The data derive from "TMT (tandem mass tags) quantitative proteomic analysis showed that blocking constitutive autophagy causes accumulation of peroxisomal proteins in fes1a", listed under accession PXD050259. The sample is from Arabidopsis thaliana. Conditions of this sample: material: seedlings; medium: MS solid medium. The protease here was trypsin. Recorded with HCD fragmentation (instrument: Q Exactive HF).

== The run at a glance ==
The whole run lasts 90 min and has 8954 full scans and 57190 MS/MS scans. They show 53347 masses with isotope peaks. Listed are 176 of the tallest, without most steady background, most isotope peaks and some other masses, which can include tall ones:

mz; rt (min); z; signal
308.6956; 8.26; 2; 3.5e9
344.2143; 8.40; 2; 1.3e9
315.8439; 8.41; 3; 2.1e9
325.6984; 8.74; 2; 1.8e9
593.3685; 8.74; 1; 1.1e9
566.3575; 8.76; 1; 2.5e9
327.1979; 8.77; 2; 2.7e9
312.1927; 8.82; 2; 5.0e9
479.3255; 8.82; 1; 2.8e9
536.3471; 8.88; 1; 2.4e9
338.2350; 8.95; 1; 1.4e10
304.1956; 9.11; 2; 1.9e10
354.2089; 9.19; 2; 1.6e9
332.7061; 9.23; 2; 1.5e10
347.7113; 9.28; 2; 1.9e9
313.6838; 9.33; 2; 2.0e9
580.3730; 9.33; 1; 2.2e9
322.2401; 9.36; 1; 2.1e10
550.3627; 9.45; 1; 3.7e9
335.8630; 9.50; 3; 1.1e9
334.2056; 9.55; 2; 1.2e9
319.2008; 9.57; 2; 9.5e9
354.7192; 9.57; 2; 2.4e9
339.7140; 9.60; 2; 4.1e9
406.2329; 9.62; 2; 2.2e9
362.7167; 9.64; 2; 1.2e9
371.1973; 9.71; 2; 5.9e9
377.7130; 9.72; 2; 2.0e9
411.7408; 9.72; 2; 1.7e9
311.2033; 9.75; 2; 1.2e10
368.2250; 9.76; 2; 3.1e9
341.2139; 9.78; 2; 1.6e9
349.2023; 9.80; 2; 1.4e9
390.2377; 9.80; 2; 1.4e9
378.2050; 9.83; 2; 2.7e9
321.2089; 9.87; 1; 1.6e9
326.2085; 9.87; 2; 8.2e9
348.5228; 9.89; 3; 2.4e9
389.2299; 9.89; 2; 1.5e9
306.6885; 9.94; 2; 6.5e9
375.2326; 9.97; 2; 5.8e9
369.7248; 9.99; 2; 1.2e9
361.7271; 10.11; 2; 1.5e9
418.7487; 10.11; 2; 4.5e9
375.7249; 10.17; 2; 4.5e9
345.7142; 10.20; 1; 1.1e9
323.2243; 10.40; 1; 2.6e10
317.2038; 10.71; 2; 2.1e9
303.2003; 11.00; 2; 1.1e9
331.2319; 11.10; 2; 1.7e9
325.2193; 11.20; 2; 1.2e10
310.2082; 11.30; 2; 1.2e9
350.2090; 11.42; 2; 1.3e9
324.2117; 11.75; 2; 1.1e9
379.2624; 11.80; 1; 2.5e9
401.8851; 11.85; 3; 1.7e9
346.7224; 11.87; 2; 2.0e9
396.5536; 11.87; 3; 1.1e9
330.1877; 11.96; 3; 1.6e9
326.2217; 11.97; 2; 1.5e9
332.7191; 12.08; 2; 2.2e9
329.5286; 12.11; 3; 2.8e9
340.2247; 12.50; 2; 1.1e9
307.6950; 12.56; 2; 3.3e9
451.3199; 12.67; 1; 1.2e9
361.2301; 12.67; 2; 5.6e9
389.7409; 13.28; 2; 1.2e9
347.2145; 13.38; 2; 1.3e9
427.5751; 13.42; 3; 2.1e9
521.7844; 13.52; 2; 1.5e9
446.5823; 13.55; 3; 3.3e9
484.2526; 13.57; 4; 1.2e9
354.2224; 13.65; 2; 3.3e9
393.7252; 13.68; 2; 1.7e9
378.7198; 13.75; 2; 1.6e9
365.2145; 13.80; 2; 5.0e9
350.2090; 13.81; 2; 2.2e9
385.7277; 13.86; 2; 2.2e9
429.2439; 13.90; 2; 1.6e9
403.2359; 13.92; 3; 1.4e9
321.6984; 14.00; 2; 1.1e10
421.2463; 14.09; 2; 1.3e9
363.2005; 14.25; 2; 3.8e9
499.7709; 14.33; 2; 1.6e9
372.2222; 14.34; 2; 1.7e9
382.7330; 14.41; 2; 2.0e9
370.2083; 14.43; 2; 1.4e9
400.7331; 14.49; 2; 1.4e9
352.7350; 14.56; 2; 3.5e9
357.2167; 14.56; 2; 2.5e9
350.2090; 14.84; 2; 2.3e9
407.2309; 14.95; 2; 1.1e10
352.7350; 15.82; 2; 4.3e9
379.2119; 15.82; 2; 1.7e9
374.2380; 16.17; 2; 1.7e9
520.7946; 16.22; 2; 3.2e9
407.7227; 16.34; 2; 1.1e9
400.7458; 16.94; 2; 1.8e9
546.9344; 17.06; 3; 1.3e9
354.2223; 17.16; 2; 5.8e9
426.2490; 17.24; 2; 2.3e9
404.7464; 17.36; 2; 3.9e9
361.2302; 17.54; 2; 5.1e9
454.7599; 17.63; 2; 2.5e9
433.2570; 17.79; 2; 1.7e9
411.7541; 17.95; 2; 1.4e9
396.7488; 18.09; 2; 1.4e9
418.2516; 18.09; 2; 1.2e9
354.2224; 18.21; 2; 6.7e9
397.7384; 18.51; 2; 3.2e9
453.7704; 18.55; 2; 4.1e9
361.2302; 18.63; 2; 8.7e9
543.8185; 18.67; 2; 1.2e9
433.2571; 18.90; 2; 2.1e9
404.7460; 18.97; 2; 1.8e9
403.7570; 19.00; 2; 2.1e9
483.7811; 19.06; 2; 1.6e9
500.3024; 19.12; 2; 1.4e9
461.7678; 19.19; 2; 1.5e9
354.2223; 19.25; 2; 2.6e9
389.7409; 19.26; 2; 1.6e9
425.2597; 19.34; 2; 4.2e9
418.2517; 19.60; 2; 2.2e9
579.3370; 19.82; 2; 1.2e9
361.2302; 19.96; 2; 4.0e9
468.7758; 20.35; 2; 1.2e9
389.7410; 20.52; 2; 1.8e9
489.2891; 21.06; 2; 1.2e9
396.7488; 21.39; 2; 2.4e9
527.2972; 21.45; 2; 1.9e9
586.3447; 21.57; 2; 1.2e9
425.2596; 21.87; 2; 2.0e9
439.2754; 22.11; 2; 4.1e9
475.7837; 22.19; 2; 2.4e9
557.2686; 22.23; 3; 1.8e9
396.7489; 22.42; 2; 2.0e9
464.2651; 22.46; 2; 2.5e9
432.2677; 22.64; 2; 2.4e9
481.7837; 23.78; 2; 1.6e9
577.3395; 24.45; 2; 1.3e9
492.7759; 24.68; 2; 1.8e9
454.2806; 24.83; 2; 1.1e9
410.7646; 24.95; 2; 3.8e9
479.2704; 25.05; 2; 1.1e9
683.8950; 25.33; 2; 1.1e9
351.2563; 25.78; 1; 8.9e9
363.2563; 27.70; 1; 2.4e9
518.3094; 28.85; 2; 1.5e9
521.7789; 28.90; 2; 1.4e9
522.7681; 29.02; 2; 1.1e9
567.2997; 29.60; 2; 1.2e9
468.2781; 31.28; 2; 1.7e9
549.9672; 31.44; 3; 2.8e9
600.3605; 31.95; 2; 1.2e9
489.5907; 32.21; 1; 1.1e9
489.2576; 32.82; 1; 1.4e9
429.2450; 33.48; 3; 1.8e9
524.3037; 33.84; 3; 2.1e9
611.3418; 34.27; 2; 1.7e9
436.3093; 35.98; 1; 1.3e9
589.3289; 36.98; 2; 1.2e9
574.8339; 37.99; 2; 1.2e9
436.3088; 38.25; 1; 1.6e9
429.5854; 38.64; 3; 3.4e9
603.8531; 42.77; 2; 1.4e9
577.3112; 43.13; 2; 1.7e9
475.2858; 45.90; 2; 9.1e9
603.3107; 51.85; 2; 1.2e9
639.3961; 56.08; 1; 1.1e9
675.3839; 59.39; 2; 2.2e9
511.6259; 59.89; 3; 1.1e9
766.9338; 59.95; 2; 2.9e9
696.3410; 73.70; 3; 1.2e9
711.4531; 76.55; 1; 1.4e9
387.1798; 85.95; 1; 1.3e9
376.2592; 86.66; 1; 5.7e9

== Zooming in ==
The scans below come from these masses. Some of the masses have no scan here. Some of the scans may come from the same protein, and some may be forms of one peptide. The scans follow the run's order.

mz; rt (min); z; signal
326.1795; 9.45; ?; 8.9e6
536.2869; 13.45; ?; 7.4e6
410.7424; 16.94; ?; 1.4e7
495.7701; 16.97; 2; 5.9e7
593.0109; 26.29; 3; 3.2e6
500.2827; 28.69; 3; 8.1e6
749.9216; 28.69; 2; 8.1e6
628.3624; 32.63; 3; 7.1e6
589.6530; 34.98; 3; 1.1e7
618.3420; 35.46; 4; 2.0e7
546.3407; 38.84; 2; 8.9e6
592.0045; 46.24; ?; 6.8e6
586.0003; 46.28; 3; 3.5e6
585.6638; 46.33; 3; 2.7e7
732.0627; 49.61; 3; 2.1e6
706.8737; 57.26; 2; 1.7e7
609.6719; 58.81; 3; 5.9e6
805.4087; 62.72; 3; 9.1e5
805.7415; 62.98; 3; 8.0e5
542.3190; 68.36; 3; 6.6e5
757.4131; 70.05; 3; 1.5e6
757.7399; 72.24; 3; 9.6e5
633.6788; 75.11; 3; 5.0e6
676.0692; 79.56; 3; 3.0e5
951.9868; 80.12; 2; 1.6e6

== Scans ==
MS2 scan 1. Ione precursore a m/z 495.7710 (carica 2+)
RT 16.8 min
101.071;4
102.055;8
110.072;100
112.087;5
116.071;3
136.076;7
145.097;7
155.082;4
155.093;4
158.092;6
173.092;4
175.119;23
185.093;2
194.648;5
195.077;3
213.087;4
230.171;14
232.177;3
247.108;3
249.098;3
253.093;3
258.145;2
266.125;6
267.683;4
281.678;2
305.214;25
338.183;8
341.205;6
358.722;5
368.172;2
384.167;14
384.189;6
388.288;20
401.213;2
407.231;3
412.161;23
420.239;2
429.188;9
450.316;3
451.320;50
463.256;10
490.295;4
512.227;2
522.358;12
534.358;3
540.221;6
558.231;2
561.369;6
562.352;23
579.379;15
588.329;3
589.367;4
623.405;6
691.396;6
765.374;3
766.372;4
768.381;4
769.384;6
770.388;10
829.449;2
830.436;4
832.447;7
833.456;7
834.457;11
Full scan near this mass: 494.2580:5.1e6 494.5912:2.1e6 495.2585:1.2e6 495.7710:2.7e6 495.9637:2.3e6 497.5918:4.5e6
Best hit: none found

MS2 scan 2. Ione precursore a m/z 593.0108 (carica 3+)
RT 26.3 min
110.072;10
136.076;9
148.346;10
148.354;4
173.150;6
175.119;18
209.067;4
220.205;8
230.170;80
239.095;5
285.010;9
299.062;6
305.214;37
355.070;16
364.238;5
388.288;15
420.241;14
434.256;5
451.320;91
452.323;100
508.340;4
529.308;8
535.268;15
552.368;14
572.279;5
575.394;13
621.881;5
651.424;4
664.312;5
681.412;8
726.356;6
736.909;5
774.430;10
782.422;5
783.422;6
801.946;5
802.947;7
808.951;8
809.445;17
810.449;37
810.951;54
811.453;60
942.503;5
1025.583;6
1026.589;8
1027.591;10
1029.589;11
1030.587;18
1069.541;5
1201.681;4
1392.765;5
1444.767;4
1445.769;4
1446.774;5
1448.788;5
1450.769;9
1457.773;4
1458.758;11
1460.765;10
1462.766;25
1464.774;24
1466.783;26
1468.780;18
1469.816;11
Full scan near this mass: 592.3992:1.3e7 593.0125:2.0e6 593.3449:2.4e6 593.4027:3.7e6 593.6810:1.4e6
Best hit: [TMTpro]-DDEK[TMTpro]ETK[TMTpro] (very strong)
Identified fragments: intact tag 305.214 | b1 420.241 | y1 451.320 | b2 535.268 | y2 552.368 | y5 2+ 621.881 | b3 664.312 | y3 681.412

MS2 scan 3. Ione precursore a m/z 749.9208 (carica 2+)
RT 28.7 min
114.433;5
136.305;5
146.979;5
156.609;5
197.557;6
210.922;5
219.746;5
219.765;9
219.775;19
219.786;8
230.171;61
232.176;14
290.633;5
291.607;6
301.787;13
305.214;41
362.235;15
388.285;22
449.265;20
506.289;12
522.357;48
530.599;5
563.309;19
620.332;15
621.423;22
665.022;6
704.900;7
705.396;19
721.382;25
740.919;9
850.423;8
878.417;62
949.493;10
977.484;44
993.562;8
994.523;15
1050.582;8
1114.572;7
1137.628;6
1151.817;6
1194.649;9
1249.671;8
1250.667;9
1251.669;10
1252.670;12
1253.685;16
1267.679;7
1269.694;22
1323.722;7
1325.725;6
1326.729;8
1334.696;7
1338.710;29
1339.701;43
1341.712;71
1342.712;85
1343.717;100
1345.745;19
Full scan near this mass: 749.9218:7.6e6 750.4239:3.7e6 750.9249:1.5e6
Best hit: [TMTpro]-GSGGGEEVK[TMTpro]A (very strong)
Identified fragments: intact tag 305.214 | b1 362.235 | b2 449.265 | b3 506.289 | y2 522.357 | b4 563.309 | b5 620.332 | y3 621.423 | b9 2+ 705.396 | prec-H2O 2+ 740.919 | a7 850.423 | b7 878.417 | a8 949.493 | b8 977.484 | y7 993.562 | y8 1050.582

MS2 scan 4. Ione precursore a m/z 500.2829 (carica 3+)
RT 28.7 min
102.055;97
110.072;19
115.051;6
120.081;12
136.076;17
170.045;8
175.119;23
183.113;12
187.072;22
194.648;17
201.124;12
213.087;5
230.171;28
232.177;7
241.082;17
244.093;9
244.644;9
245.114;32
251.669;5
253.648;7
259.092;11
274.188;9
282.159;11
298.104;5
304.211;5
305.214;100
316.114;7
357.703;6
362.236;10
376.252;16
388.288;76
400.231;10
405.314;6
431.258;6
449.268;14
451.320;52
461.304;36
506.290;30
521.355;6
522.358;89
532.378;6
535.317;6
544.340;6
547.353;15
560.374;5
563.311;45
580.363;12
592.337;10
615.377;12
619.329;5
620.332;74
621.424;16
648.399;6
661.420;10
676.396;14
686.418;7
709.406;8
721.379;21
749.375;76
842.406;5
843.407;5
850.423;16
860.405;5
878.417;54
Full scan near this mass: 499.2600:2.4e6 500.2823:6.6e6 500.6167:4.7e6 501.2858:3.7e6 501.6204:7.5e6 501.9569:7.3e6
The same neutral mass as scan 3, in a different charge state and at about the same time. Shared peaks include scan 3's b1, b2, b3, b4, b5, b7, y2 and y3.
Best hit: [TMTpro]-GSGGGEEVK[TMTpro]A (very strong)
Identified fragments: imm E 102.055 | internal GGE 244.093 | internal GEE-H2O 298.104 | intact tag 305.214 | internal GEE 316.114 | b1 362.236 | b2-H2O 431.258 | b2 449.268 | b3 506.290 | y2 522.358 | a4 535.317 | b4 563.311 | a5 592.337 | b5 620.332 | y3 621.424 | internal EVK[TMTpro] 661.420 | a6 721.379 | b6 749.375 | a7 850.423 | b7-H2O 860.405 | b7 878.417

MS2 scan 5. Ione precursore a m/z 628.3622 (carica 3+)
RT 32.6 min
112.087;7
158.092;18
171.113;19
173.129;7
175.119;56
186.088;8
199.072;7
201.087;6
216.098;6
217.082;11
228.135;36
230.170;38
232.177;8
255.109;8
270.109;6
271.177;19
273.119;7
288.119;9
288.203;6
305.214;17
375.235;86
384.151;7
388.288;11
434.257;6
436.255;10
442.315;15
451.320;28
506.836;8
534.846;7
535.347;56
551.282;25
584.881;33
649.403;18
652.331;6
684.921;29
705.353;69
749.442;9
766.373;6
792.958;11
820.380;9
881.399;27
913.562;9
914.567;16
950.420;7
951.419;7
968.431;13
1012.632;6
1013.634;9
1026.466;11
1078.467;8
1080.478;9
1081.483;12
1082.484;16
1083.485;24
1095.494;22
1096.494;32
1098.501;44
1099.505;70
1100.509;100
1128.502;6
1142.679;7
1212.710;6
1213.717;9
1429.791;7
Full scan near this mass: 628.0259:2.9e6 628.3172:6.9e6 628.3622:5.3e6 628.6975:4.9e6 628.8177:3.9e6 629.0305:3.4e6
Best hit: IGGASEAEVGEK[TMTpro]K[TMTpro] (very strong)
Identified fragments: b2 171.113 | internal GGA 186.088 | internal GAS 216.098 | b3 228.135 | internal ASE-H2O 270.109 | internal GGAS 273.119 | internal ASE 288.119 | intact tag 305.214 | y2 2+ 442.315 | y1 451.320 | y3 2+ 506.836 | y4 2+ 535.347 | y5 2+ 584.881 | y6 2+ 649.403 | y7 2+ 684.921 | y8 2+ 749.442 | y9 2+ 792.958

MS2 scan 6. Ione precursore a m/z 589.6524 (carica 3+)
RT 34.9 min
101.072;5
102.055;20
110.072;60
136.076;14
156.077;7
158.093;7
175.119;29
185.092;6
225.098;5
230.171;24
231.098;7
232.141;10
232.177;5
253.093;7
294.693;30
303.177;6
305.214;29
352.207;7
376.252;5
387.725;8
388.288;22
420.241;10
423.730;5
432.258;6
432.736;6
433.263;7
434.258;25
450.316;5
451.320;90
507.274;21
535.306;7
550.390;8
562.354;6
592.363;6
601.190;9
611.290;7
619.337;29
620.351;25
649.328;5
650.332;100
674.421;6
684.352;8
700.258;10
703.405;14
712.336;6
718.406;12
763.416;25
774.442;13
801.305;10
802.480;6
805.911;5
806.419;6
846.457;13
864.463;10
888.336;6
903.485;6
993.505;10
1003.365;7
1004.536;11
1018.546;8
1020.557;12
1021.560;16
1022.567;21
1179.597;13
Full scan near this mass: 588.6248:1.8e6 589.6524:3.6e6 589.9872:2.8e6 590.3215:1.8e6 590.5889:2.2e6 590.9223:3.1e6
Best hit: [TMTpro]-ETDITEADHK[TMTpro] (very strong)
Identified fragments: imm E 102.055 | imm H 110.072 | internal DH-CO 225.098 | internal TE 231.098 | internal DH 253.093 | y2 2+ 294.693 | intact tag 305.214 | y3 2+ 352.207 | y4 2+ 387.725 | b1 434.258 | y1 451.320 | b2 535.306 | b3 650.332 | y3 703.405 | b4 763.416 | y4 774.442 | b5-H2O 846.457 | b5 864.463 | y5 903.485 | b6 993.505 | y6 1004.536

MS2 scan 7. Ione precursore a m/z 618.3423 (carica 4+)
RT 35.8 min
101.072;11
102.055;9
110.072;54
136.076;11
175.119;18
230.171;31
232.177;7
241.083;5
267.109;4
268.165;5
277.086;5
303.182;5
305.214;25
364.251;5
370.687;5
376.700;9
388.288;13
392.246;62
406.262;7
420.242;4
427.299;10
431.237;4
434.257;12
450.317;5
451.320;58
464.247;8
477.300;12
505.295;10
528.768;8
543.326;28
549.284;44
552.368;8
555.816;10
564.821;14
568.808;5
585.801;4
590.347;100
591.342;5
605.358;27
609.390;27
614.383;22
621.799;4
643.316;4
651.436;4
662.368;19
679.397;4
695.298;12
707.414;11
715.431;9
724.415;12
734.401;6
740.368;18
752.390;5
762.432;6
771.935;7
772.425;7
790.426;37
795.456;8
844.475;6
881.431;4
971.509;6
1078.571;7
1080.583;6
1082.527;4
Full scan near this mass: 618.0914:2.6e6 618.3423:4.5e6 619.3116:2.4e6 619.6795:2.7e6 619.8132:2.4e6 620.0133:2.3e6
Best hit: [TMTpro]-EDIQHEADK[TMTpro]AN[Deamidated]GTK[TMTpro] at M+1 (strong)
Identified fragments: imm Q 101.072 | imm E 102.055 | imm H 110.072 | intact tag 305.214 | a1 406.262 | b1 434.257 | y1 451.320 | b5 2+ 464.247 | b6 2+ 528.768 | b2 549.284 | y2 552.368 | y3 609.390 | y6 2+ 614.383 | b8 2+ 621.799 | b3 662.368 | y8 2+ 707.414 | y4 724.415 | internal DK[TMTpro]AN[Deamidated] 734.401 | a4 762.432 | y9 2+ 771.935 | b4 790.426 | y5 795.456

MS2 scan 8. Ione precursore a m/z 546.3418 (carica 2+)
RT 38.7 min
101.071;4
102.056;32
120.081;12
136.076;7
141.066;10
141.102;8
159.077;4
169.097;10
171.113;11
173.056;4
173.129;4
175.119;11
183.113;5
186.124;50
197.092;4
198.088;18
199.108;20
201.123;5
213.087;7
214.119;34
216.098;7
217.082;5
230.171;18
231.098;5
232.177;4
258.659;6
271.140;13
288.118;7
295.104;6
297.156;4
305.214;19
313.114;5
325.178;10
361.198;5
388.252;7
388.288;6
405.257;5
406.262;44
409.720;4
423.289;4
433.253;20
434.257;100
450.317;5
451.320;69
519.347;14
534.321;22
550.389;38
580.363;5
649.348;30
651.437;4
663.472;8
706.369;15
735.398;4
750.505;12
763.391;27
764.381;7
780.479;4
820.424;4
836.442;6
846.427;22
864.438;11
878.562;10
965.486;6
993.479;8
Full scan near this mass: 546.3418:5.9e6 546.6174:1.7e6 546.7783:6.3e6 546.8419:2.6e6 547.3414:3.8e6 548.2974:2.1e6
Best hit: NVGASLVK[TMTpro] (very strong)
Identified fragments: a2 186.124 | b2-NH3 197.092 | internal GAS-H2O 198.088 | b2 214.119 | internal GAS 216.098 | b3 271.140 | intact tag 305.214 | y1 451.320 | y2 550.389 | y3 663.472 | y4 750.505 | y6 878.562

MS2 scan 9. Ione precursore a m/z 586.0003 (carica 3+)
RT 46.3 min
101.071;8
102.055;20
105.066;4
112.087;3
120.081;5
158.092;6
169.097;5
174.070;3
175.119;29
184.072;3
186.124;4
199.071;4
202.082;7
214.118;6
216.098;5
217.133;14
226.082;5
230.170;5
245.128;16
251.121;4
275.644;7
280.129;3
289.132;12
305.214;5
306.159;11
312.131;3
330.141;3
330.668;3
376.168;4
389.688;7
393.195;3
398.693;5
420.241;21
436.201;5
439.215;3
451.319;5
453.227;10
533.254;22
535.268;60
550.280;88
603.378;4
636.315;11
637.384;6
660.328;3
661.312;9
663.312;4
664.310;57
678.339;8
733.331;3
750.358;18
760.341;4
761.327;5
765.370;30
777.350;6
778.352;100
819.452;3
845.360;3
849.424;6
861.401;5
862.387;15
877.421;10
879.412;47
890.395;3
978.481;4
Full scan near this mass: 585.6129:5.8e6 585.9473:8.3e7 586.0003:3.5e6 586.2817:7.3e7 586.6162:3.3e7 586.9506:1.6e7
Best hit: [TMTpro]-MEAEVRK[TMTpro]ER (very weak); [TMTpro]-DDVMK[TMTpro]LRDR (very weak)
Another sequence also explains some of the peaks.
Identified fragments, taking the likeliest candidate: imm E 102.055 | imm R-NH3 112.087 | y1-NH3 158.092 | y1 175.119 | intact tag 305.214 | b4 765.370

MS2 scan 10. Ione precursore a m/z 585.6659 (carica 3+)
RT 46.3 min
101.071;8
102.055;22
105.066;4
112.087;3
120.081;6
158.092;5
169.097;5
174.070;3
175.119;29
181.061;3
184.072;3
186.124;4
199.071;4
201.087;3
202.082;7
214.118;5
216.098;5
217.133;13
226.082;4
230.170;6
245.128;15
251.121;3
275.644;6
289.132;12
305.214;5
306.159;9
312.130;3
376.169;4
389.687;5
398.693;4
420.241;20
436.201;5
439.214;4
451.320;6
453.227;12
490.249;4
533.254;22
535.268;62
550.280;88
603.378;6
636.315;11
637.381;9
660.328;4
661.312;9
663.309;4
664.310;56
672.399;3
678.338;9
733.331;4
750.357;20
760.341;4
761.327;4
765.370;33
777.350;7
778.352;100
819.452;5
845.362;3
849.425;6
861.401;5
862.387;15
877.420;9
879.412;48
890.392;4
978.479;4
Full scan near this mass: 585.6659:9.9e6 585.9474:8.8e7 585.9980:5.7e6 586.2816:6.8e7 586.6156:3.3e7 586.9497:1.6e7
Best hit: [TMTpro]-IGGASEAEVGEK[TMTpro] (strong)
Identified fragments: imm E 102.055 | intact tag 305.214 | y1 451.320 | b4 603.378 | y3 637.381 | b5-H2O 672.399 | b6 819.452

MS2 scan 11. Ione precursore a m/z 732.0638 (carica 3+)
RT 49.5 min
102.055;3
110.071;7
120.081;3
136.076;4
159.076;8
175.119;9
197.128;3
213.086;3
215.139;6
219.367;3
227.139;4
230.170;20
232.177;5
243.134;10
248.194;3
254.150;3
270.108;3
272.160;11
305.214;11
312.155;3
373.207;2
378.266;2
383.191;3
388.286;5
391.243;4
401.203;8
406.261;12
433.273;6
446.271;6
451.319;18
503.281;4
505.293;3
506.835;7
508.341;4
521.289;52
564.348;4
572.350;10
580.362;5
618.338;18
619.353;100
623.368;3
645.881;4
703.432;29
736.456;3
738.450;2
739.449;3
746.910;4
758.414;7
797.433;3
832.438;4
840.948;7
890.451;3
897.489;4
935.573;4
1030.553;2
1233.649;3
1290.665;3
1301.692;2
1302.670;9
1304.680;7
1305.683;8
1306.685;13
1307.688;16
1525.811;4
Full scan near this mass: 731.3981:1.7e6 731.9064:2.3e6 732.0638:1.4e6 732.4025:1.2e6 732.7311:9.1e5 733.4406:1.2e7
Best hit: SAIELSTSDYDK[TMTpro]EK[TMTpro] (very strong)
Identified fragments: imm E 102.055 | imm Y 136.076 | b2 159.076 | b3-H2O 254.150 | b3 272.160 | intact tag 305.214 | a4 373.207 | b4-H2O 383.191 | b4 401.203 | y1 451.319 | y3 2+ 506.835 | y4 2+ 564.348 | y2 580.362 | y5 2+ 645.881 | y7 2+ 746.910 | y8 2+ 797.433 | y9-NH3 2+ 832.438 | y9 2+ 840.948 | y10 2+ 897.489

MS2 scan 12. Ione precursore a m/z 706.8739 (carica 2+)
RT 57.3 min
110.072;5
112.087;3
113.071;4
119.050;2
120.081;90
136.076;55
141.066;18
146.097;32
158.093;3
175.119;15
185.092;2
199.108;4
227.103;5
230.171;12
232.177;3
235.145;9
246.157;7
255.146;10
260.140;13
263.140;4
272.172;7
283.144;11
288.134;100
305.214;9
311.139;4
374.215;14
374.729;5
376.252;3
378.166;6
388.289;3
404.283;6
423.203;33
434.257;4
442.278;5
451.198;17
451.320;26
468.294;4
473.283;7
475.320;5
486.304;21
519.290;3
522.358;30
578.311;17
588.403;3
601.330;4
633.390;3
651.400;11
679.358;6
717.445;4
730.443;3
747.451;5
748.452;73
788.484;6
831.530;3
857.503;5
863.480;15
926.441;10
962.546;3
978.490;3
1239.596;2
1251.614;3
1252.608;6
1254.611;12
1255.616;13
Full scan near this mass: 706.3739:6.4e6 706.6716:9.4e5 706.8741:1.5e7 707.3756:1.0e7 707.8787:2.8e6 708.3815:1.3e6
Best hit: [TMTpro]-EFTEDLTPR at M+1 (moderate)
Identified fragments: imm R-NH3 112.087 | imm F 120.081 | y1-NH3 158.093 | y1 175.119 | y4-NH3 2+ 235.145 | y2-NH3 255.146 | y2 272.172 | intact tag 305.214 | internal FTE 378.166 | b1 434.257 | y4-H2O 468.294 | y4 486.304 | y5 601.330 | b5 926.441 | y8 978.490

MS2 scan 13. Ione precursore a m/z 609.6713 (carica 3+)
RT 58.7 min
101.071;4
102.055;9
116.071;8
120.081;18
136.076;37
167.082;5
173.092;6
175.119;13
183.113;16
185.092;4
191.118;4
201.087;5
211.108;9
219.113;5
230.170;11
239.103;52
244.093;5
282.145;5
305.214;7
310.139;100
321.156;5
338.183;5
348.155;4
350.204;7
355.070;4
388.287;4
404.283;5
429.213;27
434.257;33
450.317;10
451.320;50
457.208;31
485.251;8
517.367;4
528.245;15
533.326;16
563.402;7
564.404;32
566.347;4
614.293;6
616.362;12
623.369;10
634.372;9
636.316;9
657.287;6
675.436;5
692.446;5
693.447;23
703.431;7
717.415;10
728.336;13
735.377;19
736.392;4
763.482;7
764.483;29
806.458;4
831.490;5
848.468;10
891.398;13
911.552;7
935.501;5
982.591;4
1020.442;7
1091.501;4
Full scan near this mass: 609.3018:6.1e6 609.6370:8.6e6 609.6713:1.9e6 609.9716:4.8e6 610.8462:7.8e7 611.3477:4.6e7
Best hit: [TMTpro]-DDTVILDGAGDK[TMTpro] (strong)
Identified fragments: intact tag 305.214 | y1 451.320 | y2 566.347 | y3 623.369 | b3 636.316 | b4 735.377 | b5 848.468
Likely co-fragmented peptide: [TMTpro]-EVTTAEYNEFYR [z=3] - y1 175.119 | y2 338.183 | y3 485.251 | b2 533.326 | y4 614.293 | b3 634.372 | y5 728.336 | b5 806.458 | y6 891.398 | b6 935.501 | y7 1020.442

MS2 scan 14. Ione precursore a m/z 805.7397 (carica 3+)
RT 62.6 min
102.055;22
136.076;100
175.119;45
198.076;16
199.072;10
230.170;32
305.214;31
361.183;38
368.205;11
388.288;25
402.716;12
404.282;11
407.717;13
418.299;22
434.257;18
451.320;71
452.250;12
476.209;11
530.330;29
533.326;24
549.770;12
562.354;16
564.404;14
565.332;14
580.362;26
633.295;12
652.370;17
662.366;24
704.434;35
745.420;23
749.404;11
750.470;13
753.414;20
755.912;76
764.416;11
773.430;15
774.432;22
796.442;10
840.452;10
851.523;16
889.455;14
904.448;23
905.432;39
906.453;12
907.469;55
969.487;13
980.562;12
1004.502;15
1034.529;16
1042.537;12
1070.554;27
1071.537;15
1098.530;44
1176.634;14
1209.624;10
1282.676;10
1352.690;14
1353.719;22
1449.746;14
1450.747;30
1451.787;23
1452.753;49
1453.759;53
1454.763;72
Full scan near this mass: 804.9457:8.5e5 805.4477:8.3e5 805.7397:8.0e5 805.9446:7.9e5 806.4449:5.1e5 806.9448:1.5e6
Best hit: [TMTpro]-M[Oxidation]ISTSEEIAQVGTISAN[Deamidated]GER at M+1 (strong)
Identified fragments: imm E 102.055 | y1 175.119 | intact tag 305.214 | y3 361.183 | b1 452.250 | y4 476.209 | b2 565.332 | b3 652.370 | b4 753.414 | b5 840.452 | y9 905.432 | b6 969.487 | y10 1004.502 | b7-CH4SO 1034.529 | b7 1098.530

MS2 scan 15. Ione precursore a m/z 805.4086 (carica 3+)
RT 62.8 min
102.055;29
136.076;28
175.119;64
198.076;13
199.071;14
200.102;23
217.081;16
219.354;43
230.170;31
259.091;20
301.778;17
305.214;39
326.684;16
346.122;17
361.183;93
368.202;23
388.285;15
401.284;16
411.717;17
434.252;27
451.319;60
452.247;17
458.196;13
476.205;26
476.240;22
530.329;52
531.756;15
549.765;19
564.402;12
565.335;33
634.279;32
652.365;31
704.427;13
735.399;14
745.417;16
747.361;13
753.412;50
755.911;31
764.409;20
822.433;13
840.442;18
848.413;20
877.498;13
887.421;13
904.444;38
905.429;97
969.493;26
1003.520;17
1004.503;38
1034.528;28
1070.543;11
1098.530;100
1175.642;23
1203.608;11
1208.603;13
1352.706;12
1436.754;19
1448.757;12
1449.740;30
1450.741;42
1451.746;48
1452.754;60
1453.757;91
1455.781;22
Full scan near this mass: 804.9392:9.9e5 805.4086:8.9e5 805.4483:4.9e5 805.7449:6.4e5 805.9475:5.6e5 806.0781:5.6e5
Best hit: [TMTpro]-M[Oxidation]ISTSEEIAQVGTISAN[Deamidated]GER (very strong)
Identified fragments: imm E 102.055 | y1 175.119 | intact tag 305.214 | internal SEE 346.122 | y3 361.183 | b1 452.247 | y4-H2O 458.196 | y4 476.205 | b2 565.335 | y6 634.279 | b3 652.365 | b4-H2O 735.399 | y7 747.361 | b4 753.412 | b5-H2O 822.433 | b5 840.442 | y8 848.413 | y9-H2O 887.421 | y9 905.429 | b6 969.493 | y10 1004.503 | b7-CH4SO 1034.528 | b7 1098.530 | y12 1203.608

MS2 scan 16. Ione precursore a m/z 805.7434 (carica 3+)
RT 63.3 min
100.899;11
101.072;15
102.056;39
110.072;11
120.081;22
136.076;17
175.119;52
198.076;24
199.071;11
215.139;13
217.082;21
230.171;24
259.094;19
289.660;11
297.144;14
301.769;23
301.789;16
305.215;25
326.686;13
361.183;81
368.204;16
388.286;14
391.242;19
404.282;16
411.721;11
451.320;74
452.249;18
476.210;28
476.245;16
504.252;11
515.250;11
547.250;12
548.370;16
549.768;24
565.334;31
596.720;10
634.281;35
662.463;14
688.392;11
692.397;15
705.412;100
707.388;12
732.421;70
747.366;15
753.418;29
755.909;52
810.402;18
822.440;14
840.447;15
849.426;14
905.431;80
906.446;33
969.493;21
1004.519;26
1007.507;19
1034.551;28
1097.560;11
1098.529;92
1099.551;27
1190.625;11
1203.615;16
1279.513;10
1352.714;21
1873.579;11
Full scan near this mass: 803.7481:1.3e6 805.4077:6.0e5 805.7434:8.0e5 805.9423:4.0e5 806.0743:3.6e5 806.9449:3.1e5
Best hit: [TMTpro]-M[Oxidation]ISTSEEIAQVGTISAN[Deamidated]GER at M+1 (strong)
Identified fragments: imm Q 101.072 | imm E 102.056 | y1 175.119 | intact tag 305.215 | y3 361.183 | b1 452.249 | y4 476.210 | y5 547.250 | b2 565.334 | y6 634.281 | y7 747.366 | b4 753.418 | b5-H2O 822.440 | b5 840.447 | y9 905.431 | b6 969.493 | y10 1004.519 | b7 1098.529 | y12 1203.615

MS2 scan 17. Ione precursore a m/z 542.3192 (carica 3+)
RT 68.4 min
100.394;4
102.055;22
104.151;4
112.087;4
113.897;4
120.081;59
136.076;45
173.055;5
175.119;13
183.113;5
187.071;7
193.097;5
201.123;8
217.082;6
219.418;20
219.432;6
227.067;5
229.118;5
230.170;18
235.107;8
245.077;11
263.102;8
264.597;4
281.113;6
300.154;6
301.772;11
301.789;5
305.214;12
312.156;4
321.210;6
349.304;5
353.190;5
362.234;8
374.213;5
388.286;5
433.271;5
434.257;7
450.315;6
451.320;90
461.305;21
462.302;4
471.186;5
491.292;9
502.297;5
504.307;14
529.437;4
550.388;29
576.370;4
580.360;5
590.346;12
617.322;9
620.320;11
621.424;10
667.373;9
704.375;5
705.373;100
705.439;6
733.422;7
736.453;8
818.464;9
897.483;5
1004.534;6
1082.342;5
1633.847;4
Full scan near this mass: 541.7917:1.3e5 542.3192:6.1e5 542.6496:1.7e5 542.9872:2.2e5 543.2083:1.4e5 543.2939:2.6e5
Best hit: [TMTpro]-GVEDLADAVK[TMTpro] (very strong)
Identified fragments: imm E 102.055 | internal DLA 300.154 | intact tag 305.214 | b1 362.234 | y1 451.320 | b2 461.305 | y2 550.388 | b3 590.346 | y3 621.424 | b4 705.373 | y4 736.453 | b5 818.464

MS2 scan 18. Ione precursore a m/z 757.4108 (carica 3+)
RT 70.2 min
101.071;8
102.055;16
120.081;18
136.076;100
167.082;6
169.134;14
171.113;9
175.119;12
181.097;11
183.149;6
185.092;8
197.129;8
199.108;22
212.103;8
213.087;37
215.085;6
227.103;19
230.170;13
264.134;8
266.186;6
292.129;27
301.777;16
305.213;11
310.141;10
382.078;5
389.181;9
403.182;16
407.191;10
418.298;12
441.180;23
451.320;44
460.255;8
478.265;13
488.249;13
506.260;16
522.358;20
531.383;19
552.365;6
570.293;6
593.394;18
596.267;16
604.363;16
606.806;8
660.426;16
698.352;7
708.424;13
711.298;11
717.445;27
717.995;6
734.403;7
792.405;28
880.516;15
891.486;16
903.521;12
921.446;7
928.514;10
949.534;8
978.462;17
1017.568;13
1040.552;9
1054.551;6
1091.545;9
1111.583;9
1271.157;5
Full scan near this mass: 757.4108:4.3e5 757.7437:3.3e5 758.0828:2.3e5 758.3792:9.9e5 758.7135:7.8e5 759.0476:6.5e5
Best hit: [TMTpro]-LLEQDNPDLGYDAAK[TMTpro] (very strong)
Identified fragments: imm Q 101.071 | imm E 102.055 | imm Y 136.076 | intact tag 305.213 | b1 418.298 | y1 451.320 | y2 522.358 | b2 531.383 | y8-NH3 2+ 570.293 | y3 593.394 | b3 660.426 | y4 708.424 | b5 903.521 | y6 928.514 | b6 1017.568

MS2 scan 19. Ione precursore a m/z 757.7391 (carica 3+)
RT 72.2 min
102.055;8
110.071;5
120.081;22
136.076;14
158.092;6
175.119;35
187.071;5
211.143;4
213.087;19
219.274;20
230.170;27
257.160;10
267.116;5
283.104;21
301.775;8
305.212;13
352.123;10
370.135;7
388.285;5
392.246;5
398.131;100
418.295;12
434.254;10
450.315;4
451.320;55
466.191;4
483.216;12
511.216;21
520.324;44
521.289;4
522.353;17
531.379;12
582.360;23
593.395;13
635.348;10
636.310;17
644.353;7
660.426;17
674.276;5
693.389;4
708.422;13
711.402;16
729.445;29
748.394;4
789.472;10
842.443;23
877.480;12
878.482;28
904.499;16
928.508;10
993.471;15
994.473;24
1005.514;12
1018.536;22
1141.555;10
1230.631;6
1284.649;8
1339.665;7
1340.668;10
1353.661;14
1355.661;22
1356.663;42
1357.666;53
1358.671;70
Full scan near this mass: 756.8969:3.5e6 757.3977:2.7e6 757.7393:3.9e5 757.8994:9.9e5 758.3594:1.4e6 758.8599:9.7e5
Relative to scan 18, the neutral mass is about 0.98 Da heavier. Shared peaks include that scan's b1, b2, b3, y1, y2, y3, y4 and y6. Shifted by that mass: scan 18's b5 to 904.499, b6 to 1018.536.
Best hit: [TMTpro]-LLEQ[Deamidated]DNPDLGYDAAK[TMTpro] (very strong)
Identified fragments: imm E 102.055 | imm Y 136.076 | intact tag 305.212 | b1 418.295 | y1 451.320 | y7 2+ 521.289 | y2 522.353 | b2 531.379 | y3 593.395 | b3 660.426 | y4 708.422 | b4 789.472 | b5 904.499 | y6 928.508 | b6 1018.536 | b8 1230.631

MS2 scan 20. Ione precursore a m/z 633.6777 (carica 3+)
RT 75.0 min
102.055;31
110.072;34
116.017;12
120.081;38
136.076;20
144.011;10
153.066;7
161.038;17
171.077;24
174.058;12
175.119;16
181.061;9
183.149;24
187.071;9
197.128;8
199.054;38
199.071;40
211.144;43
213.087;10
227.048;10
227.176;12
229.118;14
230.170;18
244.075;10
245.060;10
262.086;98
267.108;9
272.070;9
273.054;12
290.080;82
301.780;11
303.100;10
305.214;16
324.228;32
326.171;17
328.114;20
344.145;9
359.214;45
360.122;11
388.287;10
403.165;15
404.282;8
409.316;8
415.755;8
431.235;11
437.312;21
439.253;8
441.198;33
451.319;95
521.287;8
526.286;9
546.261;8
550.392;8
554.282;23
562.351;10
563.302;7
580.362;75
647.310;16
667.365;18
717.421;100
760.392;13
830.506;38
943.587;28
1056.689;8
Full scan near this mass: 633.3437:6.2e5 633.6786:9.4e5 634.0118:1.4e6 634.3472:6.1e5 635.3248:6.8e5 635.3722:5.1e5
Best hit: C[Carbamidomethyl]ELDDPLILIHEK[TMTpro] (very strong)
Identified fragments: imm E 102.055 | imm H 110.072 | internal PL-CO 183.149 | internal PL 211.144 | internal DP 213.087 | internal LI 227.176 | internal LD 229.118 | a2 262.086 | internal HE 267.108 | b2-H2O 272.070 | b2 290.080 | intact tag 305.214 | internal PLI 324.228 | internal DPL 326.171 | internal DDP 328.114 | internal LDD 344.145 | y3 2+ 359.214 | b3 403.165 | y4 2+ 415.755 | internal PLIL 437.312 | internal DPLI 439.253 | internal LDDP 441.198 | y1 451.319 | internal PLILI 550.392 | y2-H2O 562.351 | y2 580.362 | y3 717.421 | y4 830.506 | y5 943.587

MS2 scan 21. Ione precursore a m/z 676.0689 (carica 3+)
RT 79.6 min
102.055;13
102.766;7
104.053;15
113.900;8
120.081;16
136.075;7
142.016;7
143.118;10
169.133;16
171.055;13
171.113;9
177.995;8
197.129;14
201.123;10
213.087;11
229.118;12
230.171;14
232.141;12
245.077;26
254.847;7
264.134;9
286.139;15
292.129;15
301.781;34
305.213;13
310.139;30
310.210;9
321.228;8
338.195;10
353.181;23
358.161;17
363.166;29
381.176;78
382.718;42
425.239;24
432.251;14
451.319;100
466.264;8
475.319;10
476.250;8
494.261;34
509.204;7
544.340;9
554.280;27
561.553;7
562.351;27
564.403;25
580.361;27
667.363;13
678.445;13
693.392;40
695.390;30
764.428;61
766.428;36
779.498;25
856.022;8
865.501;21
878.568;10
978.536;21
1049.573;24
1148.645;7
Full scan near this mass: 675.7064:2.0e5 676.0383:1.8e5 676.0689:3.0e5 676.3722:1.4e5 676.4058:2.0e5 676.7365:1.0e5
Best hit: [TMTpro]-GISMAVDAVVTNLK[TMTpro] (very strong)
Identified fragments: imm M 104.053 | internal AVD 286.139 | intact tag 305.213 | y1 451.319 | b2 475.319 | b3-H2O 544.340 | b3 562.351 | y2 564.403 | y3 678.445 | b4 693.392 | b5 764.428 | y4 779.498 | y5 878.568

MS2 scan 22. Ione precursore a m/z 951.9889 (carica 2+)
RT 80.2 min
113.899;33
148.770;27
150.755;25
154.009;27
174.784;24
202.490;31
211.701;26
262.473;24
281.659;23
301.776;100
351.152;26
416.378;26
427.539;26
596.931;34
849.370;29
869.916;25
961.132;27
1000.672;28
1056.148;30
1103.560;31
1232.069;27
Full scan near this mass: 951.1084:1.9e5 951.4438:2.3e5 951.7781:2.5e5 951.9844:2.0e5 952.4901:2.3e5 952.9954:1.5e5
Best hit: unassigned

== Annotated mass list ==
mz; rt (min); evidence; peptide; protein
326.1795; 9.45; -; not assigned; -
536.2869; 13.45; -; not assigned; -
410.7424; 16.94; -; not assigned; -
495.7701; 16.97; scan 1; not assigned; -
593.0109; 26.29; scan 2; [TMTpro]-DDEK[TMTpro]ETK[TMTpro]; DEK3
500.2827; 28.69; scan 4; [TMTpro]-GSGGGEEVK[TMTpro]A; DEK3 (or a close relative)
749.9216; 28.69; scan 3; [TMTpro]-GSGGGEEVK[TMTpro]A; DEK3 (or a close relative)
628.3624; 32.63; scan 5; IGGASEAEVGEK[TMTpro]K[TMTpro]; CPN60
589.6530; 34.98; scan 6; [TMTpro]-ETDITEADHK[TMTpro]; DEK3
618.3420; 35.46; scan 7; [TMTpro]-EDIQHEADK[TMTpro]AN[Deamidated]GTK[TMTpro] at M+1; DEK3
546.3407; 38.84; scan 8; NVGASLVK[TMTpro]; CPN60 (or a close relative)
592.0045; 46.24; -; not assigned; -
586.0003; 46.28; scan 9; [TMTpro]-MEAEVRK[TMTpro]ER (only a guess); -
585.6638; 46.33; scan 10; [TMTpro]-IGGASEAEVGEK[TMTpro]; CPN60
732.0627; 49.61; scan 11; SAIELSTSDYDK[TMTpro]EK[TMTpro]; CPN60
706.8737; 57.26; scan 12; [TMTpro]-EFTEDLTPR at M+1 (uncertain); DEK3, if the peptide is right
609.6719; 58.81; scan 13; [TMTpro]-DDTVILDGAGDK[TMTpro]; CPN60
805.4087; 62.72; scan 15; [TMTpro]-M[Oxidation]ISTSEEIAQVGTISAN[Deamidated]GER; CPN60
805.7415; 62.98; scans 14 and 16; [TMTpro]-M[Oxidation]ISTSEEIAQVGTISAN[Deamidated]GER at M+1; CPN60
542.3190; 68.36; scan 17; [TMTpro]-GVEDLADAVK[TMTpro]; CPN60 (or a close relative)
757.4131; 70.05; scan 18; [TMTpro]-LLEQDNPDLGYDAAK[TMTpro]; CPN60 (or a close relative)
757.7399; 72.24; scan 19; [TMTpro]-LLEQ[Deamidated]DNPDLGYDAAK[TMTpro]; CPN60 (or a close relative)
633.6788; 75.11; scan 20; C[Carbamidomethyl]ELDDPLILIHEK[TMTpro]; CPN60
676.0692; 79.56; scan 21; [TMTpro]-GISMAVDAVVTNLK[TMTpro]; CPN60
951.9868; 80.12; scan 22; not assigned; -

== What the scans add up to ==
- Scans 2, 3, 4, 6 and 7: 4 peptides of DEK domain-containing chromatin-associated protein 3 (DEK3, Q9SUA1). These scans cover residues 140-156, 161-174 and 754-763 of its 763 residues. 1 of the peptides could also come from a close relative. Scan 12 may belong here too.
- Scans 5, 8, 10, 11, 13, 14, 15, 16, 17, 18, 19, 20 and 21: 10 peptides of Chaperonin CPN60, mitochondrial (CPN60, P29197). These scans cover residues 49-58, 98-105, 149-162, 167-186, 243-255, 358-369, 381-394, 411-423 and 499-513 of its 577 residues. 3 of the peptides could also come from a close relative.